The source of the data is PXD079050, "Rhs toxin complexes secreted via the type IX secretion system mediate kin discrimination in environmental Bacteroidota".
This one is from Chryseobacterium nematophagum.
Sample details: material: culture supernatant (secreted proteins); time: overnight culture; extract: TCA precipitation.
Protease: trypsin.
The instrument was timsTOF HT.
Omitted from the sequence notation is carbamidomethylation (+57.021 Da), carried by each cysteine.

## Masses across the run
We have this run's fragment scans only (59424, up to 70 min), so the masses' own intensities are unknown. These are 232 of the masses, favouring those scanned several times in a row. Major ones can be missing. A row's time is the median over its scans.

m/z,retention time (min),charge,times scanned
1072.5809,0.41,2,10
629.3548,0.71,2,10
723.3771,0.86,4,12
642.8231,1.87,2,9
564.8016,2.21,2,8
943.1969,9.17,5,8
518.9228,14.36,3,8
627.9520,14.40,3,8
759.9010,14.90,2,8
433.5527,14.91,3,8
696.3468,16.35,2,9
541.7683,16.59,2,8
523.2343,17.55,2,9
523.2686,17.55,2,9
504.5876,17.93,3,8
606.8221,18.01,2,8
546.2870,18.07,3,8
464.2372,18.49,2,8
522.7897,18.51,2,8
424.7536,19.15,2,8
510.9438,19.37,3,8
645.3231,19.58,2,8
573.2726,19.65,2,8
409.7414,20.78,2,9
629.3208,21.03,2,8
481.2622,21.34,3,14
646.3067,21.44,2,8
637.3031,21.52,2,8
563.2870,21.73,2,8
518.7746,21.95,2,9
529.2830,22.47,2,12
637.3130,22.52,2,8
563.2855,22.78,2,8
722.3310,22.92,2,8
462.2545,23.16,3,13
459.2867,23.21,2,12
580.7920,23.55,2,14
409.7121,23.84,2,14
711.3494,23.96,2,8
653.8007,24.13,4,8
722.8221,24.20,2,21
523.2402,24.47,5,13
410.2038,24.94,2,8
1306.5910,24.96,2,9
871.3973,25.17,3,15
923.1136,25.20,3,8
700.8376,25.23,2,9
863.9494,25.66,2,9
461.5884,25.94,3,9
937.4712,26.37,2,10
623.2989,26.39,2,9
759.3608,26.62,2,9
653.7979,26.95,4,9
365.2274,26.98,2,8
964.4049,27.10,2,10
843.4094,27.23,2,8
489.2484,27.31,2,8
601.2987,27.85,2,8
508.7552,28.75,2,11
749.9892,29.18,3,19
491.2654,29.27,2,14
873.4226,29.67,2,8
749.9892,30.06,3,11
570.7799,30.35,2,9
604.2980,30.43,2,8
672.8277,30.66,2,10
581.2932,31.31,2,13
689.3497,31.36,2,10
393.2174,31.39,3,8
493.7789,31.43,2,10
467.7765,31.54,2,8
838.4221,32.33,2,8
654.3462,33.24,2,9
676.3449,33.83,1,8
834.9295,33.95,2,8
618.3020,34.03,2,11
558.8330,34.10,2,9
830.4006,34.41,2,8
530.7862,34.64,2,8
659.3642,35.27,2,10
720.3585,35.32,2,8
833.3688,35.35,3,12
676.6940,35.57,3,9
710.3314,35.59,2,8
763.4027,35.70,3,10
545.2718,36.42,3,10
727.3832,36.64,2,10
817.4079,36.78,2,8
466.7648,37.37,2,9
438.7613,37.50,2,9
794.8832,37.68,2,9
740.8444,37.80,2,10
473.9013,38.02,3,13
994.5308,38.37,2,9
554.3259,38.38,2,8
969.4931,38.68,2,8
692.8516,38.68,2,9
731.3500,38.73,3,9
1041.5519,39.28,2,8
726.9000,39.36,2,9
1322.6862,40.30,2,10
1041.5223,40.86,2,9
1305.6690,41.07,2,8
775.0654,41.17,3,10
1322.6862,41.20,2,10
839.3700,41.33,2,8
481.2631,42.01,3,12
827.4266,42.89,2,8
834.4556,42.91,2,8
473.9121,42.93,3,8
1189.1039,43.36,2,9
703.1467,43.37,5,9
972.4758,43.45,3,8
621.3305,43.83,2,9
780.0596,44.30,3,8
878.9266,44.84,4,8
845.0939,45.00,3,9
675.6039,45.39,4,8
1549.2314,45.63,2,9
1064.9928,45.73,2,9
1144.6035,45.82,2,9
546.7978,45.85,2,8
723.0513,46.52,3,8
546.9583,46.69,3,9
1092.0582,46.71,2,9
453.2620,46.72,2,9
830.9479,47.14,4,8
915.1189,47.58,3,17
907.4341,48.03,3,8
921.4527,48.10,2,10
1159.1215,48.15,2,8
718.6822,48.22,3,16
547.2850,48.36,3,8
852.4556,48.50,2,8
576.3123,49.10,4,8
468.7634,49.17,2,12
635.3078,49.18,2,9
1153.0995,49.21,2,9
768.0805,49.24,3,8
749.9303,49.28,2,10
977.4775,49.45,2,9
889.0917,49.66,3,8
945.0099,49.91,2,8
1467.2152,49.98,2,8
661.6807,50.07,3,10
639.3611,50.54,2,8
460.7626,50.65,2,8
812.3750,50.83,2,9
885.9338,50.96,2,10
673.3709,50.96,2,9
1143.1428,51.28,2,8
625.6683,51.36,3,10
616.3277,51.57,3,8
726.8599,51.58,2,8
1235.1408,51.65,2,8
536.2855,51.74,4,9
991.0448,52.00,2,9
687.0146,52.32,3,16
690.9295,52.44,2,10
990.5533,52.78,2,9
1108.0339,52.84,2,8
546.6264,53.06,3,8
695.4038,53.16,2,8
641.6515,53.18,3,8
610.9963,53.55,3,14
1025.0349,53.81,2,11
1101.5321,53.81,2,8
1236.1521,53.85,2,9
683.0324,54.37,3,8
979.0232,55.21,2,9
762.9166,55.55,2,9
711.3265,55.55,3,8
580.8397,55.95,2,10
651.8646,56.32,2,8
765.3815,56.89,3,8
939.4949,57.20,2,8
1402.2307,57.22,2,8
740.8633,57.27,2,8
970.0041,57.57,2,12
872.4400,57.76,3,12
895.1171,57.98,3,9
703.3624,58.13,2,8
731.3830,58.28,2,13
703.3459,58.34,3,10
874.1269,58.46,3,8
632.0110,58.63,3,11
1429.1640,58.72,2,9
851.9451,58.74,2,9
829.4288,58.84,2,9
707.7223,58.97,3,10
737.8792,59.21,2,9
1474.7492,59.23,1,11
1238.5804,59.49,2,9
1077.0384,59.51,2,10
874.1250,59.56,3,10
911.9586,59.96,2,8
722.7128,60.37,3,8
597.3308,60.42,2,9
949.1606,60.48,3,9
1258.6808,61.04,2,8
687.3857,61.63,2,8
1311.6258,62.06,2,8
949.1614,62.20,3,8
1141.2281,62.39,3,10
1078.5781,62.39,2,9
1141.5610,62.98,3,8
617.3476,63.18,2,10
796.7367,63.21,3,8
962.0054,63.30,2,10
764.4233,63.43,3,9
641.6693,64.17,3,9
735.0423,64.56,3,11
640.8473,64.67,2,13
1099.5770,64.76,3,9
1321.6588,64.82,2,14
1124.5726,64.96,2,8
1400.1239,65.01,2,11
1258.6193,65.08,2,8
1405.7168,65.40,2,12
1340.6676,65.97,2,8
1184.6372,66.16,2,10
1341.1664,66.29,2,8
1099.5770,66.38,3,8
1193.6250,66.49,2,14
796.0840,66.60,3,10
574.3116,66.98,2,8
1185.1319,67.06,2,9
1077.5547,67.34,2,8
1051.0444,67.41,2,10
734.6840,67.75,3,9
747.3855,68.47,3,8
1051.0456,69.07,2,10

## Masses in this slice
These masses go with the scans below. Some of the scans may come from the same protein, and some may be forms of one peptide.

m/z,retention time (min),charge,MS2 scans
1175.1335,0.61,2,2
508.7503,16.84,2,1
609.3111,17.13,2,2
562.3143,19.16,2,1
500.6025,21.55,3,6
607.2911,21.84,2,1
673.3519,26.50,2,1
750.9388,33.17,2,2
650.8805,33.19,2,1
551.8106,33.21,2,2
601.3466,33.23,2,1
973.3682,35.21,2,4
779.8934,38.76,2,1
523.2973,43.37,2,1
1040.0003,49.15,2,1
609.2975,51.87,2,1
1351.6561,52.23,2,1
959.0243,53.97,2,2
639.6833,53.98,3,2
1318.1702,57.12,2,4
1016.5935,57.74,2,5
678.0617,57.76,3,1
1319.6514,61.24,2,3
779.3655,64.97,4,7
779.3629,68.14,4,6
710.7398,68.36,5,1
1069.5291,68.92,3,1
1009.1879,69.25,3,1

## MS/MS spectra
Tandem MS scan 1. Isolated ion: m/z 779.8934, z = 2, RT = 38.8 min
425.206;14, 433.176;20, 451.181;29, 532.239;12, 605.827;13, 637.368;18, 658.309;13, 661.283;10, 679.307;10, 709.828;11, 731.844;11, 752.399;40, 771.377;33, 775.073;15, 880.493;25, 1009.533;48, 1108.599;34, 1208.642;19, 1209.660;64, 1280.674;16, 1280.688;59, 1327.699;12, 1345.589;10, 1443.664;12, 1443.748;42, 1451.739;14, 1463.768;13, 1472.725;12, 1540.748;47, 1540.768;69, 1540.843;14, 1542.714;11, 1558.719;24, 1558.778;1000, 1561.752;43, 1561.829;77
Ranked matches:
#1 DYATVEKDLVSYR, 0.99
Fragment assignments:
* 1558.778 = parent
* 1209.660 = y10
* 1280.688 = y11
* 1009.533 = y8
* 1443.748 = y12
* 752.399 = y6
* 1108.599 = y9
* 771.377 = parent-NH3²⁺
* 451.181 = b4
* 880.493 = y7
* 433.176 = b4-H2O
* 637.368 = y5
* 425.206 = y3
* 532.239 = b5-H2O
* 679.307 = b6
* 661.283 = b6-H2O

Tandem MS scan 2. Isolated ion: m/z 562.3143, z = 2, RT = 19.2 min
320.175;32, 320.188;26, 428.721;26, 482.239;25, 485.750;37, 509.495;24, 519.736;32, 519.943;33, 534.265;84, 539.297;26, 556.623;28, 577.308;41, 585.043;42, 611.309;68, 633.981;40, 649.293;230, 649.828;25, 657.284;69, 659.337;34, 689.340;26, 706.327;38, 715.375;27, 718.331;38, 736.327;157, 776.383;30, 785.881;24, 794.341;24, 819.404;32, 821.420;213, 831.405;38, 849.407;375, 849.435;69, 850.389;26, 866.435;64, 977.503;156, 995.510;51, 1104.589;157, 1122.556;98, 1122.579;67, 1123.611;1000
Ranked matches:
#1 YRVDDSLKK, 0.98
Fragment assignments:
* 1123.611 = parent
* 849.407 = b7
* 649.293 = b5
* 736.327 = b6
* 977.503 = b8
* 534.265 = b4
* 831.405 = b7-H2O
* 320.175 = b2

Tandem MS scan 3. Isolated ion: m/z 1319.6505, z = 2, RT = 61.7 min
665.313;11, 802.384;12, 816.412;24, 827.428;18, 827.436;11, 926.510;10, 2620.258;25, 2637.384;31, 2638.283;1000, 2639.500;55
Ranked matches:
#1 FLLADNSEFPEDLFVVHTEYPR, 0.60
Fragment assignments:
* 2638.283 = parent
* 802.384 = y6
* 665.313 = y5

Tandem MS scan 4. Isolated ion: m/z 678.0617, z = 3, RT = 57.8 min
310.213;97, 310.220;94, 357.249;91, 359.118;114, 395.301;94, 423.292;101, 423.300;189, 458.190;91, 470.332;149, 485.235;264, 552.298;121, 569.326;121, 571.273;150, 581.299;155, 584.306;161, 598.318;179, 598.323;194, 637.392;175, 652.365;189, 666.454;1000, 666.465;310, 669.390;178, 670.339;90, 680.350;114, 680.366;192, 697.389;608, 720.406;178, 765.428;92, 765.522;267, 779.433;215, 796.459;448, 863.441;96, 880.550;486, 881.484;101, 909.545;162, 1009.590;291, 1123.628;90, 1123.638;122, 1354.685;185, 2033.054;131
Ranked matches:
#1 LNQELVVLNEDVPVLIPK, 0.99
Fragment assignments:
* 666.454 = y6
* 697.389 = b6
* 880.550 = y8
* 796.459 = b7
* 1009.590 = y9
* 765.522 = y7
* 485.235 = b4
* 779.433 = b7-NH3
* 680.366 = b6-NH3
* 598.318 = b5
* 669.390 = a6
* 909.545 = b8
* 581.299 = b5-NH3
* 470.332 = y4
* 1123.638 = y10
* 359.118 = internal-NED
* 310.213 = internal-PVL
* 357.249 = y3
* 458.190 = internal-NEDV

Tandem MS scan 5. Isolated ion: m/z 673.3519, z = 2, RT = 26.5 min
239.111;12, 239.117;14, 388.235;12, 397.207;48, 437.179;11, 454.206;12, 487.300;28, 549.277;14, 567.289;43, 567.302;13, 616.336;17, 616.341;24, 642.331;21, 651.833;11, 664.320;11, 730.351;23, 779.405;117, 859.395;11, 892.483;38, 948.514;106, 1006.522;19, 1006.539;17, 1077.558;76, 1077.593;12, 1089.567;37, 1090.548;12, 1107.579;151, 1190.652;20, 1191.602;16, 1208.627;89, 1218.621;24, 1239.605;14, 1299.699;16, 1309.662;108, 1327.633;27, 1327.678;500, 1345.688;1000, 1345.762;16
Ranked matches:
#1 HTTNIYEVNVR, 0.99
Fragment assignments:
* 1345.688 = parent
* 1107.579 = y9
* 779.405 = y6
* 1208.627 = y10
* 567.289 = b5
* 892.483 = y7
* 1089.567 = y9-H2O
* 487.300 = y4
* 616.341 = y5
* 730.351 = b6
* 1006.539 = y8
* 1191.602 = y10-NH3
* 549.277 = b5-H2O
* 388.235 = y3
* 1090.548 = y9-NH3
* 454.206 = b4
* 239.111 = b2
* 437.179 = b4-NH3
* 859.395 = b7

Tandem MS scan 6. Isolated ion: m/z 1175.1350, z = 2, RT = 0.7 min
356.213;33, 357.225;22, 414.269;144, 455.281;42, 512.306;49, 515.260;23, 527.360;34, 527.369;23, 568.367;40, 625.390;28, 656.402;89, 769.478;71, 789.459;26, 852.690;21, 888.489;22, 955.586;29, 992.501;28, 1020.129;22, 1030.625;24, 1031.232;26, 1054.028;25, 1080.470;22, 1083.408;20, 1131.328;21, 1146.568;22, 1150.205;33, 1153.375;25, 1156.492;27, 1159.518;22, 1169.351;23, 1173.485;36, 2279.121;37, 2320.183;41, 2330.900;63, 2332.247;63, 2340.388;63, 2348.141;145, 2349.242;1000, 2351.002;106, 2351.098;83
Ranked matches:
#1 LLEVLGYNEEFSSVIEIPAVK, 0.90
Fragment assignments:
* 2349.242 = parent
* 414.269 = y4
* 656.402 = y6
* 769.478 = y7
* 455.281 = b4
* 568.367 = b5
* 527.360 = y5
* 356.213 = b3
* 955.586 = y9
* 625.390 = b6

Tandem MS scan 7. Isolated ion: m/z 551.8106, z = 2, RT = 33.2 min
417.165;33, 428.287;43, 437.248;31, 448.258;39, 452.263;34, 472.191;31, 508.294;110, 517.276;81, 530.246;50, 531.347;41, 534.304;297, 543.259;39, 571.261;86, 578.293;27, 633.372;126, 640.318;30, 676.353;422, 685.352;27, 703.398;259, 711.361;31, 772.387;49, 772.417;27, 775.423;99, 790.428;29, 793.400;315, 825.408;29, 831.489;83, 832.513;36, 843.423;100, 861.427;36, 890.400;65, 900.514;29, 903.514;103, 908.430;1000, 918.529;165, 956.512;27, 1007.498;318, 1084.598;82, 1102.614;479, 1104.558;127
Ranked matches:
#1 SPSKGDLSALK, 0.99
Fragment assignments:
* 1102.614 = parent
* 703.398 = y7
* 918.529 = y9
* 508.294 = y10²⁺
* 843.423 = b9
* 831.489 = y8
* 772.387 = b8
* 531.347 = y5
* 825.408 = b9-H2O
* 900.514 = y9-H2O
* 956.512 = b10
* 685.352 = b7

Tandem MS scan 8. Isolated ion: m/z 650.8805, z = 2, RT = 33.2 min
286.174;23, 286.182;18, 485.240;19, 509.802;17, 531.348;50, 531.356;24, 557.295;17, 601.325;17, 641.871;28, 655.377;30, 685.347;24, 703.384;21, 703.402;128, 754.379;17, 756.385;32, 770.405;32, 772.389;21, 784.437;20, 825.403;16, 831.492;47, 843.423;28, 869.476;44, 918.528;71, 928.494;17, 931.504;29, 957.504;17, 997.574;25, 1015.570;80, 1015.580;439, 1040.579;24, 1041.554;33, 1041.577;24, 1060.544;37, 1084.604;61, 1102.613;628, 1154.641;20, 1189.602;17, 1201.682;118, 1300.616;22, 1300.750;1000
Compared with scan 7, the neutral mass is about 198.14 Da heavier. Shared peaks include that scan's y5, y7, y8 and y9. Shifted by that mass: scan 7's b9 to 1041.554 (b11 here), b10 to 1154.641 (b12 here).
Ranked matches:
#1 VVSPSKGDLSALK, 0.99
Fragment assignments:
* 1300.750 = parent
* 1102.613 = y11
* 1015.580 = y10
* 703.402 = y7
* 1201.682 = y12
* 918.528 = y9
* 1084.604 = y11-H2O
* 531.348 = y5
* 831.492 = y8
* 1041.554 = b11
* 770.405 = b8
* 655.377 = b7
* 641.871 = parent-H2O²⁺
* 997.574 = y10-H2O
* 286.174 = b3
* 1154.641 = b12

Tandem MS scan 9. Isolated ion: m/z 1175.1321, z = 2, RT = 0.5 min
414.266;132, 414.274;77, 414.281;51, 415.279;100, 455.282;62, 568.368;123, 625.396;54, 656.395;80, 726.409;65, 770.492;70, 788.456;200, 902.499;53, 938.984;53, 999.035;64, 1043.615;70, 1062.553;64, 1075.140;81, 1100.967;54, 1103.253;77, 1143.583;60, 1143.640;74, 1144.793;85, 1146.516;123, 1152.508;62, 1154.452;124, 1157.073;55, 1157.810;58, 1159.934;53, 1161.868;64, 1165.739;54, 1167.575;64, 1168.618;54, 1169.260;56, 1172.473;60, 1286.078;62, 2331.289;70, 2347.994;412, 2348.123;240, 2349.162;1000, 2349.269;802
Same precursor as scan 6 and at about the same time. Recurring here: scan 6's b4, b5, b6, y4 and y6.
Ranked matches:
#1 LLEVLGYNEEFSSVIEIPAVK, 0.90
Fragment assignments:
* 2349.269 = parent
* 788.456 = b7
* 568.368 = b5
* 656.395 = y6
* 414.274 = y4
* 455.282 = b4
* 625.396 = b6
* 938.984 = y17-H2O²⁺
* 902.499 = b8

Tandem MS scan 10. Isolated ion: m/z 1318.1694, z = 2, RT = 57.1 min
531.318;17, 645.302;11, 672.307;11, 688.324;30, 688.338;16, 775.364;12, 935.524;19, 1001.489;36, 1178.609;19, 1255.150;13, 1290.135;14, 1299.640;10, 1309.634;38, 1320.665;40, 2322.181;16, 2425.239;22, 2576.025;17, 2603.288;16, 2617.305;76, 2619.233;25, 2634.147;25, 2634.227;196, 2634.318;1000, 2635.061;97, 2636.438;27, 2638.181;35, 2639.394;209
Ranked matches:
#1 SNISTNASNLNLDLENSGFLDAVVK, 0.60
Fragment assignments:
* 1309.634 = parent-NH3²⁺
* 688.324 = b7
* 935.524 = y9
* 1178.609 = y11
* 531.318 = y5
* 775.364 = b8

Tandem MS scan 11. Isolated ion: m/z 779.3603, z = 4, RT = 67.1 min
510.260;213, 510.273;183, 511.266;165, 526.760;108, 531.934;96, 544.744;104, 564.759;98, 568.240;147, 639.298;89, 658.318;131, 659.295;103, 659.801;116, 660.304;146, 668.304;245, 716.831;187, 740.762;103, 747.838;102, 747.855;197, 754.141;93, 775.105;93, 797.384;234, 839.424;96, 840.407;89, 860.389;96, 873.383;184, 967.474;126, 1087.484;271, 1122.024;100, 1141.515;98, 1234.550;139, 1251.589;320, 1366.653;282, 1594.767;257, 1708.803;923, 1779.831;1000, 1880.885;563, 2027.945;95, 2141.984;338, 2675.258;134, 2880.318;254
Ranked matches:
#1 SFWVHSEVDFTADVQDFHSQLEPHEK, 0.98
Fragment assignments:
* 1779.831 = y15
* 1708.803 = y14
* 1880.885 = y16
* 1251.589 = y10
* 1366.653 = y11
* 1087.484 = b9
* 2880.318 = y24
* 668.304 = b11²⁺
* 797.384 = y13²⁺
* 747.855 = y12²⁺
* 873.383 = b7
* 510.273 = y4
* 660.304 = b11-H2O²⁺ M+2
* 1234.550 = b10
* 967.474 = y8
* 659.801 = b11-H2O²⁺ M+1
* 659.295 = b11-H2O²⁺
* 531.934 = y13³⁺
* 2027.945 = y17
* 775.105 = parent-NH3⁴⁺
* 639.298 = y5

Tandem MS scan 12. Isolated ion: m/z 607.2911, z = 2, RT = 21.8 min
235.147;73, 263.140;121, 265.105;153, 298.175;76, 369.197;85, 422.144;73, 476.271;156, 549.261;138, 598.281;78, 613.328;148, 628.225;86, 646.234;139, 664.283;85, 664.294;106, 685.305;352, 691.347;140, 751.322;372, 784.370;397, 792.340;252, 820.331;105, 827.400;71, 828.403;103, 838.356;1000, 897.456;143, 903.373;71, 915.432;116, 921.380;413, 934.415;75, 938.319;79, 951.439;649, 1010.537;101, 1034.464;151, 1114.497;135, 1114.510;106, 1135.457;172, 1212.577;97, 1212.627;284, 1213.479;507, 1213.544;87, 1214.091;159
Ranked matches:
#1 VYISSDGTSER, 0.99
Fragment assignments:
* 838.356 = y8
* 951.439 = y9
* 751.322 = y7
* 549.261 = y5
* 1114.497 = y10
* 263.140 = b2
* 664.294 = y6
* 820.331 = y8-H2O
* 598.281 = parent-H2O²⁺
* 934.415 = y9-NH3
* 235.147 = a2
Likely co-fragmented peptide: TTLIVSNDHGR, charge 2, m/z 606.82; its peaks: y3 369.197, y6 685.305, y7 784.370, y8 897.456, y9 1010.537

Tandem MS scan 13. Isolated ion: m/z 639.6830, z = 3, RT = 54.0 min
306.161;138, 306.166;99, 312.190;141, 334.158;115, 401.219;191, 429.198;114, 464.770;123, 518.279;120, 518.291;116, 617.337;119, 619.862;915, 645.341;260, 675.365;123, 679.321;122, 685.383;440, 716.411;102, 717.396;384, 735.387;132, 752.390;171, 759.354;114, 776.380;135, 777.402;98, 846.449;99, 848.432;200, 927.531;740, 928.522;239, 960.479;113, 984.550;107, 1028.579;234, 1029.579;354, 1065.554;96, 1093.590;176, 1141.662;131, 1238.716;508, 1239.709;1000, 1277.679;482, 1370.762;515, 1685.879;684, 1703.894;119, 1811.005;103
Ranked matches:
#1 TLWFMPITPIAQENKK, 0.99
Fragment assignments:
* 619.862 = y11²⁺
* 927.531 = y8
* 1685.879 = y14-NH3
* 1238.716 = y11
* 685.383 = y12²⁺
* 717.396 = y6
* 1028.579 = y9
* 401.219 = b3
* 312.190 = internal-PIT
* 306.161 = internal-WF-CO
* 776.380 = b6
* 1141.662 = y10
* 518.291 = y4
* 334.158 = internal-WF

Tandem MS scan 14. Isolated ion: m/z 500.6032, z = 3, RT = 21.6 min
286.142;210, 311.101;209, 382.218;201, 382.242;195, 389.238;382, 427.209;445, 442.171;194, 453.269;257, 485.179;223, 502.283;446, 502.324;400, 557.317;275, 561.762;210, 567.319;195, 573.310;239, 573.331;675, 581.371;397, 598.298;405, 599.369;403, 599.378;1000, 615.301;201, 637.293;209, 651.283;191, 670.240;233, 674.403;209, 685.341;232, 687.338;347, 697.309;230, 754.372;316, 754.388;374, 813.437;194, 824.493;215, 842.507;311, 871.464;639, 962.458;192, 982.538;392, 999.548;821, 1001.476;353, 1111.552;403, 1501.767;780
Ranked matches: unidentified

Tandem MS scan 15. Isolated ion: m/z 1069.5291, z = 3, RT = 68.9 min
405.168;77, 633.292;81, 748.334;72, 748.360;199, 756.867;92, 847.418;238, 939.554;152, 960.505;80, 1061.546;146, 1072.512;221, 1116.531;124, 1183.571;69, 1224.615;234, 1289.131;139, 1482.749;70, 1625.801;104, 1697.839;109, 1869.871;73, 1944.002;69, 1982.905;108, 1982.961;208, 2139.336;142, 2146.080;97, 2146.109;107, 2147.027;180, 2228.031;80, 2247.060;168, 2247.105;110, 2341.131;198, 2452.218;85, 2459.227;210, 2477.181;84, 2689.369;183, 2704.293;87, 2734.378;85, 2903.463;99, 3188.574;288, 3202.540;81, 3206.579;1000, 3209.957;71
Ranked matches:
#1 IREEQPDLLTDSDIEDIYTLVDESIER, 0.90
Fragment assignments:
* 3206.579 = parent
* 847.418 = y7
* 1224.615 = y10
* 2459.227 = b21
* 1982.961 = b17
* 748.360 = y6
* 2247.060 = b19
* 1061.546 = y9
* 1625.801 = b14
* 756.867 = b13²⁺
* 960.505 = y8
* 1869.871 = b16

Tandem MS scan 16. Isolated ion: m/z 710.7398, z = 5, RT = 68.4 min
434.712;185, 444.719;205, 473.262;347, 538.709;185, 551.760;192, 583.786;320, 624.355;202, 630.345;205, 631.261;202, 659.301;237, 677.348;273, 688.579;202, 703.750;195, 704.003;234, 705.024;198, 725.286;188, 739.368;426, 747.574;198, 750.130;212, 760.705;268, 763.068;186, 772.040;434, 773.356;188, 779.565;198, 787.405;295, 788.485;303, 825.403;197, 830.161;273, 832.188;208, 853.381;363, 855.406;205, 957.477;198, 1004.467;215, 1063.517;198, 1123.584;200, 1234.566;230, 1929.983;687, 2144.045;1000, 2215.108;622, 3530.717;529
Ranked matches: unknown

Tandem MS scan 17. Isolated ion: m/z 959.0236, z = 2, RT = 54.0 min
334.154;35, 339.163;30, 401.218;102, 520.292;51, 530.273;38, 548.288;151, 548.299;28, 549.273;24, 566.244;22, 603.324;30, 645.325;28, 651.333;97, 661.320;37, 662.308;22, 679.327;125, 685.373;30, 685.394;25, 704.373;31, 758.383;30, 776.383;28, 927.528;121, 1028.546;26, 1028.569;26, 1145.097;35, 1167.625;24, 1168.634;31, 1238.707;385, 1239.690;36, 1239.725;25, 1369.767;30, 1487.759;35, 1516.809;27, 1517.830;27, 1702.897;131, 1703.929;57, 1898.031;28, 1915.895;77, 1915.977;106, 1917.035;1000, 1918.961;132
Same neutral mass as scan 13, in a different charge state and at about the same time. Shared peaks include scan 13's b3, b6, y8, y9, y11 and y12²⁺.
Ranked matches:
#1 TLWFMPITPIAQENKK, 0.90
Fragment assignments:
* 1917.035 = parent
* 1238.707 = y11
* 548.288 = b4
* 1702.897 = y14
* 679.327 = b5
* 927.528 = y8
* 401.218 = b3
* 651.333 = a5
* 520.292 = a4
* 530.273 = b4-H2O
* 661.320 = b5-H2O
* 1369.767 = y12
* 685.373 = y12²⁺
* 758.383 = b6-H2O
* 776.383 = b6
* 1516.809 = y13
* 1028.569 = y9

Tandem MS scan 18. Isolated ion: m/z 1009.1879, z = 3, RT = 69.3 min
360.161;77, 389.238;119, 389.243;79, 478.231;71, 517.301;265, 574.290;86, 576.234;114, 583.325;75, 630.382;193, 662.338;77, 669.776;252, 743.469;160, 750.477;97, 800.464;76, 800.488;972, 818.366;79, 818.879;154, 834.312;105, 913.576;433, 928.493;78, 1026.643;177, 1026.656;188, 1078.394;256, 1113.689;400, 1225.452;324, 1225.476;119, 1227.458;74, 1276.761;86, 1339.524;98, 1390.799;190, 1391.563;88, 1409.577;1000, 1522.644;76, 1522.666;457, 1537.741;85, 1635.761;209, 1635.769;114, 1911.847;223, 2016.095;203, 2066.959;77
Ranked matches:
#1 MIDESEEDEFIAIINYSIIGLIQLEK, 0.99
Fragment assignments:
* 1409.577 = b12
* 800.488 = y7
* 1522.666 = b13
* 913.576 = y8
* 1113.689 = y10
* 1225.452 = b10
* 517.301 = y4
* 1078.394 = b9
* 1635.761 = b14
* 630.382 = y5
* 1390.799 = y12
* 1026.656 = y9
* 743.469 = y6
* 389.238 = y3
* 576.234 = b5
* 834.312 = b7
* 1391.563 = b12-H2O
* 1276.761 = y11
* 360.161 = b3
* 800.464 = y14-NH3²⁺
* 478.231 = internal-INYS

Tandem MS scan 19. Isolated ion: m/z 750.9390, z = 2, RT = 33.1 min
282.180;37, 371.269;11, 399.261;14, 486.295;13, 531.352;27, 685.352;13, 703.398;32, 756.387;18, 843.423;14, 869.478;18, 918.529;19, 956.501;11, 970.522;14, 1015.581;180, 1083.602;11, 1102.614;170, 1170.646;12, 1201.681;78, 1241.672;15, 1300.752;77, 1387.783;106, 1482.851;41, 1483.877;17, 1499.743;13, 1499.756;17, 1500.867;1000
Compared with scan 8, this peptide measures about 200.12 Da heavier. Shared peaks include that scan's y5, y7, y9, y10, y11 and y12. Shifted by that mass: scan 8's b3 to 486.295 (b5 here), b8 to 970.522 (b10 here), b11 to 1241.672 (b13 here).
Ranked matches:
#1 ISVVSPSKGDLSALK, 0.99
Fragment assignments:
* 1500.867 = parent
* 1015.581 = y10
* 1102.614 = y11
* 1387.783 = y14
* 1201.681 = y12
* 1300.752 = y13
* 282.180 = b3-H2O
* 703.398 = y7
* 531.352 = y5
* 918.529 = y9
* 1241.672 = b13
* 970.522 = b10
* 399.261 = b4
* 486.295 = b5
* 1170.646 = b12
* 371.269 = a4
* 1083.602 = b11

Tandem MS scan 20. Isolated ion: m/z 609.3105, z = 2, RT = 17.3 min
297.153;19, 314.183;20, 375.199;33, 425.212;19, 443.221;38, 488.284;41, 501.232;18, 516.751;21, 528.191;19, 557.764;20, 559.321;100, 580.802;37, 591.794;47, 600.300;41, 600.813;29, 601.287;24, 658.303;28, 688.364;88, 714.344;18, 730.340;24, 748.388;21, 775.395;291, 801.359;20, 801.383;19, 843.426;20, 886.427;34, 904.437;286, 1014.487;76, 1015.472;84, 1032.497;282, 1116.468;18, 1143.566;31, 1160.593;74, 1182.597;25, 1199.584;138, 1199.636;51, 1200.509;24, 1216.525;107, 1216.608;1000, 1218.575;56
Ranked matches:
#1 GKQESEALAER, 0.99
Fragment assignments:
* 775.395 = y7
* 904.437 = y8
* 1032.497 = y9
* 559.321 = y5
* 688.364 = y6
* 1015.472 = y9-NH3
* 1014.487 = y9-H2O
* 1160.593 = y10
* 600.300 = parent-H2O²⁺
* 488.284 = y4
* 443.221 = b4
* 580.802 = y10²⁺
* 886.427 = y8-H2O
* 375.199 = y3
* 1143.566 = y10-NH3
* 730.340 = b7
* 516.751 = y9²⁺
* 314.183 = b3
* 843.426 = b8
* 297.153 = b3-NH3
* 425.212 = b4-H2O

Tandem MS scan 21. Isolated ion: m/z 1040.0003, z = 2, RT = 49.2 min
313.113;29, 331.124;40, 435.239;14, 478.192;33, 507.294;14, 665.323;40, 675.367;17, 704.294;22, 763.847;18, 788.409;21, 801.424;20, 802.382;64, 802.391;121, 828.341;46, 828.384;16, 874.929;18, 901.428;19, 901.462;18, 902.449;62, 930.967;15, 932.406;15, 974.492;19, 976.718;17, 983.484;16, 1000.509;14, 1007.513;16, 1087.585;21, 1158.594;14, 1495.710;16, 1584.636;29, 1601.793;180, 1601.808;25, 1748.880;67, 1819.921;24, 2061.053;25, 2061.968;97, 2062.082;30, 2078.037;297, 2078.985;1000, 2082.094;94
Ranked matches:
#1 NSEFPEDLFVVHTEYPR, 0.99
Fragment assignments:
* 2078.985 = parent
* 1601.793 = y13
* 1748.880 = y14
* 802.382 = y6
* 331.124 = b3
* 665.323 = y5
* 478.192 = b4
* 313.113 = b3-H2O
* 704.294 = b6
* 874.929 = y14²⁺
* 901.462 = y7
* 983.484 = y8-NH3
* 932.406 = b8
* 1000.509 = y8
* 435.239 = y3

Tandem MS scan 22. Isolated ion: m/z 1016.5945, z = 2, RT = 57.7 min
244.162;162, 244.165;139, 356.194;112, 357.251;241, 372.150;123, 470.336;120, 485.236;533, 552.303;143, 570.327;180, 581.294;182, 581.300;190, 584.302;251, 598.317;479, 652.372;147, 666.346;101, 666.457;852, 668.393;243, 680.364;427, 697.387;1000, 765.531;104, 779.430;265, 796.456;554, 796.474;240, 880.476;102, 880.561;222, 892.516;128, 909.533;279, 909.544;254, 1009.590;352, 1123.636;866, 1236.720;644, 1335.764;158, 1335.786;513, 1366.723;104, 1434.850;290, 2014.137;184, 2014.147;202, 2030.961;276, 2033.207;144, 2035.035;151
The same neutral mass as scan 4, in a different charge state and at about the same time. Shared peaks include that scan's b8, y3, y4, y6, y7, y8, y9 and y10.
Ranked matches:
#1 LNQELVVLNEDVPVLIPK, 0.99
Fragment assignments:
* 697.387 = b6
* 1123.636 = y10
* 666.457 = y6
* 1236.720 = y11
* 796.456 = b7
* 485.236 = b4
* 1335.786 = y12
* 598.317 = b5
* 680.364 = b6-NH3
* 1009.590 = y9
* 1434.850 = y13
* 779.430 = b7-NH3
* 909.544 = b8
* 668.393 = y12²⁺
* 357.251 = y3
* 880.561 = y8
* 581.294 = b5-NH3
* 570.327 = a5
* 244.165 = y2
* 892.516 = b8-NH3
* 372.150 = internal-NQE
* 470.336 = y4
* 356.194 = b3
* 765.531 = y7
* 1366.723 = b12

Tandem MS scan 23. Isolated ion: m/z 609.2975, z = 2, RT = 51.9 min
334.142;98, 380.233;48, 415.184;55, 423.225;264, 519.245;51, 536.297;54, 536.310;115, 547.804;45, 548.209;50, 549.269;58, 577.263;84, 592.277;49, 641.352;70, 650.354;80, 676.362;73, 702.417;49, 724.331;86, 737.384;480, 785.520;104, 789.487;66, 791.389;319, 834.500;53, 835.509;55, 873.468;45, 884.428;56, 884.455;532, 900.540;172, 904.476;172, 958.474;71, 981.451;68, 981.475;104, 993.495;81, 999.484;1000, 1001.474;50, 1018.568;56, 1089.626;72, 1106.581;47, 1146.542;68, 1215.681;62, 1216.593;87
Ranked matches:
#1 AFDFSNIFEK, 0.99
Fragment assignments:
* 999.484 = y8
* 884.455 = y7
* 737.384 = y6
* 423.225 = y3
* 536.310 = y4
* 981.475 = y8-H2O
* 334.142 = b3
* 650.354 = y5
* 1146.542 = y9

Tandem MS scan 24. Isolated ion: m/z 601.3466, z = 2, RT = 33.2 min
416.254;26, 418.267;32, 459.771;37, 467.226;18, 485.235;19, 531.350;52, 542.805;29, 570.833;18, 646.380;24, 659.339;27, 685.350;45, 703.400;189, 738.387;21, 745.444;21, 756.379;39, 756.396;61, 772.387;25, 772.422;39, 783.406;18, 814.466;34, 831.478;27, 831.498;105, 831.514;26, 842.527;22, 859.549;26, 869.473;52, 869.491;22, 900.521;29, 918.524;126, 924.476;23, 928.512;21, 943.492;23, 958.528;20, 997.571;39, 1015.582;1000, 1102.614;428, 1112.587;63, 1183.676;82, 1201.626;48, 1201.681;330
Against scan 8, this peptide measures about 99.07 Da lighter. The peaks in common include scan 8's y5, y7, y8, y9, y10 and y11.
Ranked matches:
#1 VSPSKGDLSALK, 0.99
Fragment assignments:
* 1015.582 = y10
* 1102.614 = y11
* 1201.681 = parent
* 703.400 = y7
* 918.524 = y9
* 831.498 = y8
* 531.350 = y5
* 997.571 = y10-H2O
* 459.771 = y9²⁺
* 814.466 = y8-NH3
* 418.267 = y4
* 900.521 = y9-H2O
* 542.805 = y11-H2O²⁺
* 416.254 = y8²⁺
* 646.380 = y6
* 924.476 = b10-H2O
* 485.235 = internal-PSKGD

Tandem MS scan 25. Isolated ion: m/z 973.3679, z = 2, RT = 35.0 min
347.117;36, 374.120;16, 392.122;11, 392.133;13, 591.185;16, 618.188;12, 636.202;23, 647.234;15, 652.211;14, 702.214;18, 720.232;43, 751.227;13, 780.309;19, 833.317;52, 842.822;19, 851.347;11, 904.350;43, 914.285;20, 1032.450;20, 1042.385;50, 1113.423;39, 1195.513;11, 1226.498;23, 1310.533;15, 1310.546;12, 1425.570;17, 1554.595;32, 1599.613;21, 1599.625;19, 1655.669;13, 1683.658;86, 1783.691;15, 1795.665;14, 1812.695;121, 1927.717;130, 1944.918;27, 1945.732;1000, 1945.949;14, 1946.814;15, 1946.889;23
Ranked matches:
#1 WCDEELAKYDDEEED, 0.99
Fragment assignments:
* 1945.732 = parent
* 1812.695 = b14
* 1683.658 = b13
* 833.317 = b6
* 1042.385 = y8
* 720.232 = b5
* 904.350 = b7
* 1113.423 = y9
* 347.117 = b2
* 1554.595 = b12
* 1226.498 = y10
* 636.202 = y5
* 1599.613 = y13
* 1032.450 = b8
* 914.285 = y7
* 702.214 = b5-H2O
* 1425.570 = b11
* 591.185 = b4
* 374.120 = y3-H2O
* 1310.533 = b10
* 1795.665 = b14-NH3
* 392.133 = y3
* 751.227 = y6
* 618.188 = y5-H2O
* 1195.513 = b9

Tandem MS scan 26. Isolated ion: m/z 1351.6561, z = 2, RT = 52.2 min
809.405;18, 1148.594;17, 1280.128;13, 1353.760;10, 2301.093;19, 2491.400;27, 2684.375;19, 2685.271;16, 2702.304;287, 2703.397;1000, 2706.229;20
Ranked matches:
#1 GSLGSPYAAADYTSVNPELGTLEDFK, 0.60
Fragment assignments:
* 2301.093 = y21
* 809.405 = y7
* 1148.594 = y10

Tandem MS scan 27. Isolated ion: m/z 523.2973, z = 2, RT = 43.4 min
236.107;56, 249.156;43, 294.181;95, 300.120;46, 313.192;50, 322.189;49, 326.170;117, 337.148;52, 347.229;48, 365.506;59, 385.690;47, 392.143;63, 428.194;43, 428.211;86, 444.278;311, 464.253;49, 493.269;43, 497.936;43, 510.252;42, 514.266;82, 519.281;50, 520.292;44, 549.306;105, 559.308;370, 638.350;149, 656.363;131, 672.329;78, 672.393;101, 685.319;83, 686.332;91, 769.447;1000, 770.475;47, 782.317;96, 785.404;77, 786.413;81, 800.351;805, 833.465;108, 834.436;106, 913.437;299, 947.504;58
Ranked matches:
#1 YIPIDPSKL, 0.99
Fragment assignments:
* 769.447 = y7
* 559.308 = y5
* 444.278 = y4
* 638.350 = internal-PIDPSK
* 326.170 = internal-PID
* 672.393 = y6
* 428.211 = internal-DPSK
* 786.413 = b7
* 347.229 = y3
* 300.120 = internal-DPS
* 249.156 = a2
* 510.252 = internal-PIDPS

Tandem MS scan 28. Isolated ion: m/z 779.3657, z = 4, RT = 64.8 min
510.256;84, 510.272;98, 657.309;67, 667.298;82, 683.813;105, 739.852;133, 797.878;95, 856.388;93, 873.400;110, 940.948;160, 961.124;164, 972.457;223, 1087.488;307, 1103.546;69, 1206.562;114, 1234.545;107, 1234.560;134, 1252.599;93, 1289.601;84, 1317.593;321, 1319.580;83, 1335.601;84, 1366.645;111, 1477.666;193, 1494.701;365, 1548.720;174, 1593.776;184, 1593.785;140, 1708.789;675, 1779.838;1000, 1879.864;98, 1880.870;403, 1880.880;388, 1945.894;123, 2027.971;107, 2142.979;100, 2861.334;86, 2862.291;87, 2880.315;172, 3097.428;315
Same precursor as scan 11, but 2 min earlier. Shared peaks include scan 11's b10, y4, y11, y14, y15, y16, y17 and y24.
Ranked matches:
#1 SFWVHSEVDFTADVQDFHSQLEPHEK, 0.90
Fragment assignments:
* 1779.838 = y15
* 1708.789 = y14
* 1880.880 = y16
* 1494.701 = y12
* 1317.593 = b11-H2O
* 1087.488 = b9
* 972.457 = b8
* 1477.666 = y12-NH3
* 1593.776 = y13
* 2880.315 = y24
* 940.948 = y16²⁺
* 1206.562 = a10
* 1366.645 = y11
* 873.400 = b7
* 1234.545 = b10
* 2027.971 = y17
* 683.813 = y11²⁺
* 2142.979 = y18
* 510.272 = y4
* 2862.291 = y24-H2O
* 1335.601 = b11
* 1289.601 = y22-NH3²⁺
* 657.309 = b5

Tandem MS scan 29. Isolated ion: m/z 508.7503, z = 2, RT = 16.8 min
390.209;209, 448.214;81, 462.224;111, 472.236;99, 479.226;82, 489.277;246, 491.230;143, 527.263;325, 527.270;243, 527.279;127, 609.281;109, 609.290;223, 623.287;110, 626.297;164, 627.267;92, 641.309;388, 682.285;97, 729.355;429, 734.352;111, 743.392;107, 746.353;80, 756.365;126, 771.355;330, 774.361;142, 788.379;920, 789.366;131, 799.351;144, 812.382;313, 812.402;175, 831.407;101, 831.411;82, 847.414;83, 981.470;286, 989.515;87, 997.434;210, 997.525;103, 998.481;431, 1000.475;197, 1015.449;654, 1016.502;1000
Ranked matches:
#1 EVFNHTNR, 0.99
Fragment assignments:
* 788.379 = y6
* 641.309 = y5
* 771.355 = y6-NH3
* 527.270 = y4
* 390.209 = y3
* 609.281 = b5-H2O

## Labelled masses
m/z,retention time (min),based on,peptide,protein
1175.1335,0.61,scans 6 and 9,LLEVLGYNEEFSSVIEIPAVK,ribonucleoside-diphosphate reductase (A0A3M7LAS4)
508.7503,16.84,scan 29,EVFNHTNR,"1,4-alpha-glucan branching protein (A0A3M7LD55)"
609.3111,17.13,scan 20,GKQESEALAER,Protein SirB1 N-terminal domain-containing protein (A0A3M7LA92)
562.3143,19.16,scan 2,YRVDDSLKK,ribonucleoside-diphosphate reductase (A0A3M7LAS4)
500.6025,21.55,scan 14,unknown,-
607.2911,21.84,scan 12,VYISSDGTSER,Uncharacterized protein (A0A3M7LD73)
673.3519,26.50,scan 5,HTTNIYEVNVR,"1,4-alpha-glucan branching protein (A0A3M7LD55)"
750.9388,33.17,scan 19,ISVVSPSKGDLSALK,Uncharacterized protein (A0A3M7LD73)
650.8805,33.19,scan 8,VVSPSKGDLSALK,Uncharacterized protein (A0A3M7LD73)
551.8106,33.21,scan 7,SPSKGDLSALK,Uncharacterized protein (A0A3M7LD73)
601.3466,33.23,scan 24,VSPSKGDLSALK,Uncharacterized protein (A0A3M7LD73)
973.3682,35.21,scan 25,WCDEELAKYDDEEED,Uncharacterized protein (A0A3M7TKH7)
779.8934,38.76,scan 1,DYATVEKDLVSYR,WG repeat-containing protein (A0A3M7LCV4)
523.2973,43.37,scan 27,YIPIDPSKL,Protein SirB1 N-terminal domain-containing protein (A0A3M7LA92)
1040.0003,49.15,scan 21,NSEFPEDLFVVHTEYPR,Uncharacterized protein (A0A3M7TKH7)
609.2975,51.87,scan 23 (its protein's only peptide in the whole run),AFDFSNIFEK,Asparaginase (A0A3M7LA89) (rests on one peptide)
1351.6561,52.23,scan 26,GSLGSPYAAADYTSVNPELGTLEDFK (uncertain),"1,4-alpha-glucan branching protein (A0A3M7LD55), if the peptide is right"
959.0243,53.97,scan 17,TLWFMPITPIAQENKK,"1,4-alpha-glucan branching protein (A0A3M7LD55)"
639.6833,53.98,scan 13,TLWFMPITPIAQENKK,"1,4-alpha-glucan branching protein (A0A3M7LD55)"
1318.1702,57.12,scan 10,SNISTNASNLNLDLENSGFLDAVVK (uncertain),"Uncharacterized protein (A0A3M7LD73), if the peptide is right"
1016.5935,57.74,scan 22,LNQELVVLNEDVPVLIPK,WG repeat-containing protein (A0A3M7LCV4)
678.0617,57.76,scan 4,LNQELVVLNEDVPVLIPK,WG repeat-containing protein (A0A3M7LCV4)
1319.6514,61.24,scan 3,FLLADNSEFPEDLFVVHTEYPR (uncertain),"Uncharacterized protein (A0A3M7TKH7), if the peptide is right"
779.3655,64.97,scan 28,SFWVHSEVDFTADVQDFHSQLEPHEK,ribonucleoside-diphosphate reductase (A0A3M7LAS4)
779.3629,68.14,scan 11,SFWVHSEVDFTADVQDFHSQLEPHEK,ribonucleoside-diphosphate reductase (A0A3M7LAS4)
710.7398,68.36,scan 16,unknown,-
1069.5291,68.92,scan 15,IREEQPDLLTDSDIEDIYTLVDESIER,ribonucleoside-diphosphate reductase (A0A3M7LAS4)
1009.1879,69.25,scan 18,MIDESEEDEFIAIINYSIIGLIQLEK,DUF1599 domain-containing protein (A0A3M7L7F8)

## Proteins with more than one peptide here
- Scans 1, 4 and 22: 2 peptides of WG repeat-containing protein (D1632_00960, A0A3M7LCV4). These scans cover residues 48-65 and 113-125 of its 258 residues.
- Scans 2, 6, 9, 11, 15 and 28: 4 peptides of ribonucleoside-diphosphate reductase (D1631_06780, A0A3M7LAS4). These scans cover residues 28-53, 107-127, 209-235 and 263-271 of its 324 residues.
- Scans 5, 13, 17 and 29: 3 peptides of 1,4-alpha-glucan branching protein (D1632_07365, A0A3M7LD55). These scans cover residues 34-44, 69-84 and 421-428 of its 448 residues. Scan 26 may belong here too.
- Scans 7, 8, 12, 19 and 24: 5 peptides of Uncharacterized protein (D1632_04670, A0A3M7LD73). These scans cover residues 78-92 and 96-106 of its 170 residues. Scan 10 may belong here too.
- Scans 20 and 27: 2 peptides of Protein SirB1 N-terminal domain-containing protein (D1632_12650, A0A3M7LA92). These scans cover residues 437-447 and 480-488 of its 488 residues.
- Scans 21 and 25: 2 peptides of Uncharacterized protein (D1631_12580, A0A3M7TKH7). These scans cover residues 11-27 and 65-79 of its 79 residues. Scan 3 may belong here too.